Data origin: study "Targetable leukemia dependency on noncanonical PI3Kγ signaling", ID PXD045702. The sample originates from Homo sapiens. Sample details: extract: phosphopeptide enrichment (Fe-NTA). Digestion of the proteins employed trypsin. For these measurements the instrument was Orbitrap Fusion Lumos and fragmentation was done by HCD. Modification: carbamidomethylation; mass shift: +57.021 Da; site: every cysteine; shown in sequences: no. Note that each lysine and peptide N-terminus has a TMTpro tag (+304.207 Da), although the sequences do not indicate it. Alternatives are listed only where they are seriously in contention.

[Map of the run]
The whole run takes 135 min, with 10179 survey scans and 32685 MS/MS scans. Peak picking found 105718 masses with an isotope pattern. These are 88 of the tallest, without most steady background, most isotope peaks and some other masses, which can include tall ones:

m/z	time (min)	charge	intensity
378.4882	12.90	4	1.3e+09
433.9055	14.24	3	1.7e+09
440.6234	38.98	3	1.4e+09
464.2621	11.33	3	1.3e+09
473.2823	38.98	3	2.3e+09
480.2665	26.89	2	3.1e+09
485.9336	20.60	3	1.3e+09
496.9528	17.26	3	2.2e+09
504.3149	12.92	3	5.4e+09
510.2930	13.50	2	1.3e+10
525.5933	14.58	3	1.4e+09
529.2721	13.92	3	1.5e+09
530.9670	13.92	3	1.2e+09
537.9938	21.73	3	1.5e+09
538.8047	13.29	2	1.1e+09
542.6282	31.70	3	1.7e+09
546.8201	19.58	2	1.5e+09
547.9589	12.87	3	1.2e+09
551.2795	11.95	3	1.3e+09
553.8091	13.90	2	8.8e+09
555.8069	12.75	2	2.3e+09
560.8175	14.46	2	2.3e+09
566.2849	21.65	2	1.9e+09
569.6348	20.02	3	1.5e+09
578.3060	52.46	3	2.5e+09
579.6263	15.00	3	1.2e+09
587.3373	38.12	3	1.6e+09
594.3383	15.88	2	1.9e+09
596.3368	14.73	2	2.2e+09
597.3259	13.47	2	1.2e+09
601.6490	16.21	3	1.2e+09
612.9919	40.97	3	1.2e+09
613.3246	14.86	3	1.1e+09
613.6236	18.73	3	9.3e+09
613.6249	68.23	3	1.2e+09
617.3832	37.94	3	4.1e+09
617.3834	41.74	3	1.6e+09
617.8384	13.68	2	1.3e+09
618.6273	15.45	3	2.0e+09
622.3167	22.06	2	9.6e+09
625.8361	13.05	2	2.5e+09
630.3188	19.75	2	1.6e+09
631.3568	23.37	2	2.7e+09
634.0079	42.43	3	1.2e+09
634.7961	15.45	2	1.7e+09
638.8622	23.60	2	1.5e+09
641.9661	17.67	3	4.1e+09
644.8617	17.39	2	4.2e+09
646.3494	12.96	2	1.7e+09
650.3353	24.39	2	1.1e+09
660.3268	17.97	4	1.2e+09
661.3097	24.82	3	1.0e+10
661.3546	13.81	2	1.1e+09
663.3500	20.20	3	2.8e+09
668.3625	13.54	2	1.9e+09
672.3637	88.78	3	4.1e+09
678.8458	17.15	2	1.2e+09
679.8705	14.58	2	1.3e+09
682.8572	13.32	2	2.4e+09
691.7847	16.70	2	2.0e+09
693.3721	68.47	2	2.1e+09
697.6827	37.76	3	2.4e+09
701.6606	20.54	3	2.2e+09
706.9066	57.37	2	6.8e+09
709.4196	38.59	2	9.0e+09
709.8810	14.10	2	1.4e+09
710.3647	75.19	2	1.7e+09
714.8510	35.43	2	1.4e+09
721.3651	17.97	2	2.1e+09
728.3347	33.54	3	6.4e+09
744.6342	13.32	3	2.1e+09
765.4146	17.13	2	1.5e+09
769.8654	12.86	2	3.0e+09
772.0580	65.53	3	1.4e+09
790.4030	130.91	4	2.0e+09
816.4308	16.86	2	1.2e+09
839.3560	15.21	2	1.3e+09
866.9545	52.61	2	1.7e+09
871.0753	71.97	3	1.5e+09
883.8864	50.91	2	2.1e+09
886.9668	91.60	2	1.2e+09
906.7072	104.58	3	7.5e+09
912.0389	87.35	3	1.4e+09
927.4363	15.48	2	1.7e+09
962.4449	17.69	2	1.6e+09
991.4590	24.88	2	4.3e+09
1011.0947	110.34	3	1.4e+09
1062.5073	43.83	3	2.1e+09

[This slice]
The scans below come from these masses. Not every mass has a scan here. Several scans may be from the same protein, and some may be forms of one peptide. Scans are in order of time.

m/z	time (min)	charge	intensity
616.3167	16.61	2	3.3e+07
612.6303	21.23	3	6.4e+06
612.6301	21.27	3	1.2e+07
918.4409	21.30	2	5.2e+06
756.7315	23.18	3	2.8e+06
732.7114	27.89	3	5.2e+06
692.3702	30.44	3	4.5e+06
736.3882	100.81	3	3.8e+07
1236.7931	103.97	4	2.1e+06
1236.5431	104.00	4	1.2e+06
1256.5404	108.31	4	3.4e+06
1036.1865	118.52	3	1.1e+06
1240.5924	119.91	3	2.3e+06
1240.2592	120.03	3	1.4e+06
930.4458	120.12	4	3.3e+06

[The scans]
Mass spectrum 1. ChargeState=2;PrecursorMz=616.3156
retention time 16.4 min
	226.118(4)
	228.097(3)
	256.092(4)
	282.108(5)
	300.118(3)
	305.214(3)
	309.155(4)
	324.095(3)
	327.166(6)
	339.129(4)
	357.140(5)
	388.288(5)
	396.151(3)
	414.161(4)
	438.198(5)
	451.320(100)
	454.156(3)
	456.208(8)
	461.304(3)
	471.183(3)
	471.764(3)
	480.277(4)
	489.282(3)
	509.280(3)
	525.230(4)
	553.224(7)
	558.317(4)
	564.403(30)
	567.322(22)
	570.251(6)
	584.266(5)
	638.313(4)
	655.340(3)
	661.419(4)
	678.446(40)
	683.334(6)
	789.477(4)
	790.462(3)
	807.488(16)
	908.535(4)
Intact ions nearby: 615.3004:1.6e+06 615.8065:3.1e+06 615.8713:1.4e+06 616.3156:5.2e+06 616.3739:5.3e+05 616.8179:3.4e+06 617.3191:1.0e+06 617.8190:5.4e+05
Identified fragments: no ion series assigned
Top hit: not identified

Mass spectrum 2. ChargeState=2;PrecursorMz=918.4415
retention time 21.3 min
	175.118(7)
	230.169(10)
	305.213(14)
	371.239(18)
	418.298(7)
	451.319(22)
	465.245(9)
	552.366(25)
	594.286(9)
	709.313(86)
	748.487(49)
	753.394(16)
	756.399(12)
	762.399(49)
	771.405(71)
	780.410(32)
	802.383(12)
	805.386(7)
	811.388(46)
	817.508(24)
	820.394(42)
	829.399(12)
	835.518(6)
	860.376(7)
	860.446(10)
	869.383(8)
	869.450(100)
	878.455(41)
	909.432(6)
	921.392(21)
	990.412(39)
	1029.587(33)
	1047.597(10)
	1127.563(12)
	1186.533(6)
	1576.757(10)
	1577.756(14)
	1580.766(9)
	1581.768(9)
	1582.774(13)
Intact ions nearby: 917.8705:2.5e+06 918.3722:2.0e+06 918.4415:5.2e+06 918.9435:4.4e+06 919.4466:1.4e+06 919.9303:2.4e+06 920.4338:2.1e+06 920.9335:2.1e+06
Identified fragments:
451.319  y1
552.366  y2
748.487  y4
1127.563  y7
465.245  b1
594.286  b2
709.313  b3
921.392  b5
817.508  y5-H3PO4
1029.587  y7-H3PO4
990.412  b6-H3PO4
1186.533  b8-H3PO4
869.450  precursor-H3PO4++
909.432  precursor-H2O++
305.213  cleaved tag
Top hit: CEDPDS[Phospho]PVTK - 99%

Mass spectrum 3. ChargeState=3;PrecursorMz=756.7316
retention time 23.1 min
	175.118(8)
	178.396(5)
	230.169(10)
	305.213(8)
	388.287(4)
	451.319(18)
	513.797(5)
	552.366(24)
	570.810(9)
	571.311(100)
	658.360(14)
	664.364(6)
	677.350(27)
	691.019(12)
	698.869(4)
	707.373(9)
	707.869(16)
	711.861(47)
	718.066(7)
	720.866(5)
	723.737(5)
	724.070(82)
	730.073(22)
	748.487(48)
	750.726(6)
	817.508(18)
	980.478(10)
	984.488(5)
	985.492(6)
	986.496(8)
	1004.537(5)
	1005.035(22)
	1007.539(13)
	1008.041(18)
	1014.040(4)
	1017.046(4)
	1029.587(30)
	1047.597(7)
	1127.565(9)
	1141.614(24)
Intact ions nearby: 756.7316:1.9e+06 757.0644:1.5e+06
Compared with scan 2, this peptide measures about 432.30 Da heavier. Shared peaks include that scan's y1, y2, y4 and y7. Moved by the same mass: scan 2's b3 to 1141.614 (b4 here).
Identified fragments:
451.319  y1
552.366  y2
748.487  y4
1127.565  y7
513.797  b3++
1141.614  b4
571.311  b4++
677.350  b6++
817.508  y5-H3PO4
1029.587  y7-H3PO4
711.861  b7-H3PO4++
724.070  precursor-H3PO4+++
750.726  precursor-H2O+++
305.213  cleaved tag
Top hit: KCEDPDS[Phospho]PVTK - 99%

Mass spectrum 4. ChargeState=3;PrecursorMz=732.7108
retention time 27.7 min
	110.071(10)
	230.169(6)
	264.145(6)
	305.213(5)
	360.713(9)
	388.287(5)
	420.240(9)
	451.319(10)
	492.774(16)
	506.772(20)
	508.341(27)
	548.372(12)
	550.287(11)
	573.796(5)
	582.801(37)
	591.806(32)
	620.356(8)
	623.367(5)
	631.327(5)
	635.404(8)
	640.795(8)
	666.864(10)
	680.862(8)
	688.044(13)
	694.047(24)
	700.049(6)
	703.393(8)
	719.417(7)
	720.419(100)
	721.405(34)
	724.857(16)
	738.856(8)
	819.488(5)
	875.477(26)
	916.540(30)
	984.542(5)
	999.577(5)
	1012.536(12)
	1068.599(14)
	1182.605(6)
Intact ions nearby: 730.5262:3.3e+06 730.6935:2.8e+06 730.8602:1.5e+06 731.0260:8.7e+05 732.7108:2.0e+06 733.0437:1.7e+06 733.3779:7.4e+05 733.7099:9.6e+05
Identified fragments:
451.319  y1
508.341  y2
623.367  y3
720.419  y4
360.713  y4++
819.488  y5
916.540  y6
420.240  b1
620.356  b3
721.405  b4
875.477  b6
1012.536  b7
506.772  b7++
550.287  b8++
640.795  b9++
738.856  b11++
999.577  y7-H3PO4
703.393  b4-H2O
1182.605  b9-H3PO4
591.806  b9-H3PO4++
984.542  a7
700.049  precursor-H3PO4+++
110.071  H immonium
305.213  cleaved tag
Top hit: DVTTPGHST[Phospho]PVPDGK - 98%

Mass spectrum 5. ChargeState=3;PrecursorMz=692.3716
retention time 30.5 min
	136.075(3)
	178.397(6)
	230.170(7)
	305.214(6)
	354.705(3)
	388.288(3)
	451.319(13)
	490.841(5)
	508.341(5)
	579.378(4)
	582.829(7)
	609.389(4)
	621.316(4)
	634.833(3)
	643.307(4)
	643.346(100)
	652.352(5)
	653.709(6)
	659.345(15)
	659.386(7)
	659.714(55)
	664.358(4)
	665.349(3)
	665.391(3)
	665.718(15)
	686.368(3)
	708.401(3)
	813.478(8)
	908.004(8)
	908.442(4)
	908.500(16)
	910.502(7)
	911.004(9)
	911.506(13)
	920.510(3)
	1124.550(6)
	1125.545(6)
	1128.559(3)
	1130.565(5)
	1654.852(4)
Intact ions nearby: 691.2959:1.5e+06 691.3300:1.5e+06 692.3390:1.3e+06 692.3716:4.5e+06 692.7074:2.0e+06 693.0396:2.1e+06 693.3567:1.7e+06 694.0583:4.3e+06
Identified fragments:
451.319  y1
609.389  y3
813.478  y5
910.502  y6-H2O
1130.565  b4-NH3
582.829  b5-H3PO4++
659.714  precursor-H3PO4+++
686.368  precursor-H2O+++
305.214  cleaved tag
Top hit: NKS[Phospho]EDGFGTK - 90%

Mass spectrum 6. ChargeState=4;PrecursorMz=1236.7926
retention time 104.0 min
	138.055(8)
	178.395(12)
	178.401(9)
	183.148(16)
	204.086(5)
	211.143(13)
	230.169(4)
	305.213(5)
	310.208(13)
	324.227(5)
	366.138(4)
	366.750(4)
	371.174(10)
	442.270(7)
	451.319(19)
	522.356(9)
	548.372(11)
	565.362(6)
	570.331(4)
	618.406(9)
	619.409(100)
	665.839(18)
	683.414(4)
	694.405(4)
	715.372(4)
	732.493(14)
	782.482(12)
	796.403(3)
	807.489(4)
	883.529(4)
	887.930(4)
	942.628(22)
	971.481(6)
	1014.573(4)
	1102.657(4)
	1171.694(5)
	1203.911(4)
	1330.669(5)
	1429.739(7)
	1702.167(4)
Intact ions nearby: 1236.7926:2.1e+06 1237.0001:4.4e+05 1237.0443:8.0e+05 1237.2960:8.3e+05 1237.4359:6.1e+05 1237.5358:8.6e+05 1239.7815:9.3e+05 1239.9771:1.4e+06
Identified fragments:
451.319  y1
522.356  y2
619.409  y3
310.208  y3++
732.493  y4
366.750  y4++
942.628  y6
1102.657  y7
442.270  b1
570.331  b2
683.414  b3
782.482  b4
883.529  b5
1014.573  b6
1330.669  b9
665.839  b9++
1429.739  b10
715.372  b10++
887.930  b13++
183.148  int. PI-CO
211.143  int. PI
324.227  int. PIL
371.174  int. LCP
305.213  cleaved tag
Top hit: HQIVTMSNDVSEEES[Phospho]EEEEEDS[Phospho]DEEEVELCPILPAK selected as M+1 - 75%; HQIVTMSNDVS[Phospho]EEES[Phospho]EEEEEDSDEEEVELCPILPAK selected as M+1 - 5%; HQIVTMSNDVS[Phospho]EEESEEEEEDS[Phospho]DEEEVELCPILPAK selected as M+1 - 5%
Too few site-determining ions to place the modification firmly.

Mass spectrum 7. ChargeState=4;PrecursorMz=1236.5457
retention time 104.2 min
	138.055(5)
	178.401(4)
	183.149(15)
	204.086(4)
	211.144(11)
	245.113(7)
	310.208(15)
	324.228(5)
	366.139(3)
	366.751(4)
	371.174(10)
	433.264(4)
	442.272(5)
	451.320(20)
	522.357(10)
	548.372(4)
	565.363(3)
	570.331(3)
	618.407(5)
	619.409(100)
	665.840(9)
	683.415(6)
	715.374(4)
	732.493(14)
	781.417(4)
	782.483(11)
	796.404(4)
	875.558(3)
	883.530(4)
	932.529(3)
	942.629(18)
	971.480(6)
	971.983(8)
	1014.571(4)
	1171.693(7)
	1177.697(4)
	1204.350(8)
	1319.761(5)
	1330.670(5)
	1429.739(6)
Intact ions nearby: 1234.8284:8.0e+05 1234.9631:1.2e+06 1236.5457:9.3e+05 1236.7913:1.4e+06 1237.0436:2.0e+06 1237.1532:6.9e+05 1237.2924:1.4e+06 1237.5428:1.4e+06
Identified fragments:
451.320  y1
522.357  y2
619.409  y3
310.208  y3++
732.493  y4
366.751  y4++
942.629  y6
442.272  b1
570.331  b2
683.415  b3
782.483  b4
883.530  b5
1014.571  b6
1330.670  b9
665.840  b9++
1429.739  b10
715.374  b10++
433.264  b5-H2O++
183.149  int. PI-CO
211.144  int. PI
324.228  int. PIL
371.174  int. LCP
Top hit: HQIVTMSNDVSEEES[Phospho]EEEEEDS[Phospho]DEEEVELCPILPAK - 35%; HQIVTMSNDVS[Phospho]EEES[Phospho]EEEEEDSDEEEVELCPILPAK - 25%; HQIVTMSNDVS[Phospho]EEESEEEEEDS[Phospho]DEEEVELCPILPAK - 25%
Too few site-determining ions to place the modification firmly.

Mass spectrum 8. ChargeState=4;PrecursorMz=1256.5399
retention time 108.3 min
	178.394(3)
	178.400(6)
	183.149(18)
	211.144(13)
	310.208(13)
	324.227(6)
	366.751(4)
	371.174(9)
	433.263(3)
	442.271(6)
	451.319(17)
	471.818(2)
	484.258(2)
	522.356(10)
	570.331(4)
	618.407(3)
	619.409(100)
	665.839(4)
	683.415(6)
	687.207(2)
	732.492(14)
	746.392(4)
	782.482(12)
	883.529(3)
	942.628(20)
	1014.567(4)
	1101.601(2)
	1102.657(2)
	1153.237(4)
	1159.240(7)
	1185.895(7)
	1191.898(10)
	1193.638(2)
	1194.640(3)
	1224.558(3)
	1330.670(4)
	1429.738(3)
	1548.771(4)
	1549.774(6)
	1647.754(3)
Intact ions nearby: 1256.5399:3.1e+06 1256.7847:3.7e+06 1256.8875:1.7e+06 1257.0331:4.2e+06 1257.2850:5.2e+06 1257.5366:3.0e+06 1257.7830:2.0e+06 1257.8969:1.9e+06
Identified fragments:
451.319  y1
522.356  y2
619.409  y3
310.208  y3++
732.492  y4
366.751  y4++
942.628  y6
471.818  y6++
1102.657  y7
442.271  b1
570.331  b2
683.415  b3
782.482  b4
883.529  b5
1014.567  b6
1101.601  b7
1330.670  b9
665.839  b9++
1429.738  b10
433.263  b5-H2O++
183.149  int. PI-CO
211.144  int. PI
324.227  int. PIL
371.174  int. LCP
484.258  int. LCPI
Top hit: HQIVTMSNDVS[Phospho]EEES[Phospho]EEEEEDS[Phospho]DEEEVELCPILPAK - 70%

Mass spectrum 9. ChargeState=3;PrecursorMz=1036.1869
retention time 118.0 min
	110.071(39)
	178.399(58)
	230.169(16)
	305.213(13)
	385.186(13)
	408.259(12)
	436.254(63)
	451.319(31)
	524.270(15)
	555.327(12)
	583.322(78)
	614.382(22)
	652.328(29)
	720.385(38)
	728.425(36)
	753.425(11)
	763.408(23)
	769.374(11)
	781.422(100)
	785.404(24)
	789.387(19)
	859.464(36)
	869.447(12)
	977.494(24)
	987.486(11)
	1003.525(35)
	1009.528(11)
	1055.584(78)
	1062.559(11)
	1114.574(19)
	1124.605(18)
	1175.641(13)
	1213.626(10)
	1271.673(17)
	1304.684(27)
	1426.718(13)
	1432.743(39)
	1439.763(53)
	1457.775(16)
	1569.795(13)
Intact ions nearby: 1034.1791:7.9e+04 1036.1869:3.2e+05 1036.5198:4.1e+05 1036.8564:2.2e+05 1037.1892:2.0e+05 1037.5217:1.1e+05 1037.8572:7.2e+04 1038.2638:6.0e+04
Identified fragments:
451.319  y1
614.382  y2
728.425  y3
859.464  y4
1055.584  y6
769.374  y10++
436.254  b1
583.322  b2
781.422  b4
1062.559  b7
1175.641  b8
1304.684  b9
1432.743  b10
1569.795  b11
785.404  b11++
869.447  b13++
1124.605  y7-H3PO4
1271.673  y8-H3PO4
1439.763  y10-H3PO4
720.385  y10-H3PO4++
1114.574  y17-H3PO4++
1213.626  y19-H3PO4++
763.408  b4-H2O
977.494  b15-H3PO4++
408.259  a1
555.327  a2
753.425  a4
1003.525  precursor-H3PO4+++
524.270  int. PPSLE
652.328  int. PPSLEQ
110.071  H immonium
305.213  cleaved tag
Top hit: MFPTPPSLEQHPAFS[Phospho]PVMNYK - 99%

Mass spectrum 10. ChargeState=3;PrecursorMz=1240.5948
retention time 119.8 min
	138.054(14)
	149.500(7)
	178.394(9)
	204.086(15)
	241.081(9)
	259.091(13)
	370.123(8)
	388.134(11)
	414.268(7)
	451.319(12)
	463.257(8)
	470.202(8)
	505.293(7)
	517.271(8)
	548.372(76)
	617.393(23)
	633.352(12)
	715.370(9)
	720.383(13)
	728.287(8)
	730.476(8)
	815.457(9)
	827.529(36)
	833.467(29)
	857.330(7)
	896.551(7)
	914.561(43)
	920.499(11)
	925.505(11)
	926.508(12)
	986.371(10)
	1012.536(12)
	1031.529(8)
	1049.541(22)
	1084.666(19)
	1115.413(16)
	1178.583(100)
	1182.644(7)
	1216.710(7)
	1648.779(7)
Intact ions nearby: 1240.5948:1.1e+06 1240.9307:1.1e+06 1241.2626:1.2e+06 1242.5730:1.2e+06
Identified fragments:
451.319  y1
548.372  y2
715.370  y3
925.505  y5
463.257  y5++
1012.536  y6
1182.644  y8
505.293  b2
633.352  b3
720.383  b4
833.467  b5
920.499  b6
1049.541  b7
1178.583  b8
617.393  y3-H3PO4
730.476  y4-H3PO4
827.529  y5-H3PO4
414.268  y5-H3PO4++
914.561  y6-H3PO4
1084.666  y8-H3PO4
815.457  b5-H2O
1031.529  b7-H2O
241.081  int. EE-H2O
259.091  int. EE
370.123  int. EEE-H2O
388.134  int. EEE
470.202  int. EPGW
728.287  int. PGWEEE
926.508  y5 isotope
Top hit: AEQSISEEPGWEEEEEELMGISPIS[Phospho]PK selected as M+1 - 99%

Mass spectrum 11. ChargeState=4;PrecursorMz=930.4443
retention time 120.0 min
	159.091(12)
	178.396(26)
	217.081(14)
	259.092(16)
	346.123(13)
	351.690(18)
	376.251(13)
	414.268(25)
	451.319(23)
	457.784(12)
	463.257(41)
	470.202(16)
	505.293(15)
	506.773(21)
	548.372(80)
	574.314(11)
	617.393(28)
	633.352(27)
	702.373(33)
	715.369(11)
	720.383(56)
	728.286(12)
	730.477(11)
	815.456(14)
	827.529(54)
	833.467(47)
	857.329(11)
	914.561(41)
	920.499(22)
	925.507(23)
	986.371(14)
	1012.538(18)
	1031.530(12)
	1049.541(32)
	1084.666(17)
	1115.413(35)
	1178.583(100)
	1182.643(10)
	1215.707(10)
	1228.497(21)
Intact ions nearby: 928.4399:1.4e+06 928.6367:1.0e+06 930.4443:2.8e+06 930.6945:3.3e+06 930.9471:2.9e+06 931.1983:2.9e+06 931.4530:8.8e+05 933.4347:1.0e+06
Identified fragments:
451.319  y1
548.372  y2
715.369  y3
925.507  y5
463.257  y5++
1012.538  y6
506.773  y6++
1182.643  y8
376.251  b1
505.293  b2
633.352  b3
720.383  b4
833.467  b5
920.499  b6
1049.541  b7
1178.583  b8
617.393  y3-H3PO4
730.477  y4-H3PO4
827.529  y5-H3PO4
414.268  y5-H3PO4++
914.561  y6-H3PO4
457.784  y6-H3PO4++
1084.666  y8-H3PO4
1215.707  y9-H3PO4
702.373  b4-H2O
815.456  b5-H2O
1031.530  b7-H2O
217.081  int. SE
259.092  int. EE
346.123  int. SEE
470.202  int. EPGW
728.286  int. PGWEEE
159.091  W immonium
Top hit: AEQSISEEPGWEEEEEELMGISPIS[Phospho]PK - 99%

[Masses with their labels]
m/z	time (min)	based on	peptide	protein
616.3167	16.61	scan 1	not assigned	-
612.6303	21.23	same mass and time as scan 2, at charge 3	CEDPDS[Phospho]PVTK	ADAT1
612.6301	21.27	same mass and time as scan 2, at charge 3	CEDPDS[Phospho]PVTK	ADAT1
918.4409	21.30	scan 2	CEDPDS[Phospho]PVTK	ADAT1
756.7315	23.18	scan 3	KCEDPDS[Phospho]PVTK	ADAT1
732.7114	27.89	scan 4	DVTTPGHST[Phospho]PVPDGK	MED13L
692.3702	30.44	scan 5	NKS[Phospho]EDGFGTK	MED13L
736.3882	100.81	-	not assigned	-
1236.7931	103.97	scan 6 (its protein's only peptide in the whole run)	HQIVTMSNDVSEEES[Phospho]EEEEEDS[Phospho]DEEEVELCPILPAK selected as M+1 (site uncertain)	NPM3 (rests on one peptide)
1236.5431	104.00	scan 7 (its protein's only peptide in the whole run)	HQIVTMSNDVSEEES[Phospho]EEEEEDS[Phospho]DEEEVELCPILPAK (site uncertain)	NPM3 (rests on one peptide)
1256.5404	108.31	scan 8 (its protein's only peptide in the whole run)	HQIVTMSNDVS[Phospho]EEES[Phospho]EEEEEDS[Phospho]DEEEVELCPILPAK (uncertain)	NPM3, if the peptide is right (rests on one peptide)
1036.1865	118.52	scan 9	MFPTPPSLEQHPAFS[Phospho]PVMNYK	MED13L
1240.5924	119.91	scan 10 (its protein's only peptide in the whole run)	AEQSISEEPGWEEEEEELMGISPIS[Phospho]PK selected as M+1	BSDC1 (rests on one peptide)
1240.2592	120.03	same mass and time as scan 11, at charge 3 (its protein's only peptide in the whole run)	AEQSISEEPGWEEEEEELMGISPIS[Phospho]PK	BSDC1 (rests on one peptide)
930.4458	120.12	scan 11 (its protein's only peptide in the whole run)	AEQSISEEPGWEEEEEELMGISPIS[Phospho]PK	BSDC1 (rests on one peptide)

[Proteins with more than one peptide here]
- Scans 2 and 3: 2 peptides of tRNA-specific adenosine deaminase 1 (ADAT1, Q9BUB4). These scans cover residues 185-195 of its 502 residues.
- Scans 4, 5 and 9: 3 peptides of Mediator of RNA polymerase II transcription subunit 13-like (MED13L, Q71F56). These scans cover residues 745-769 and 864-884 of its 2210 residues.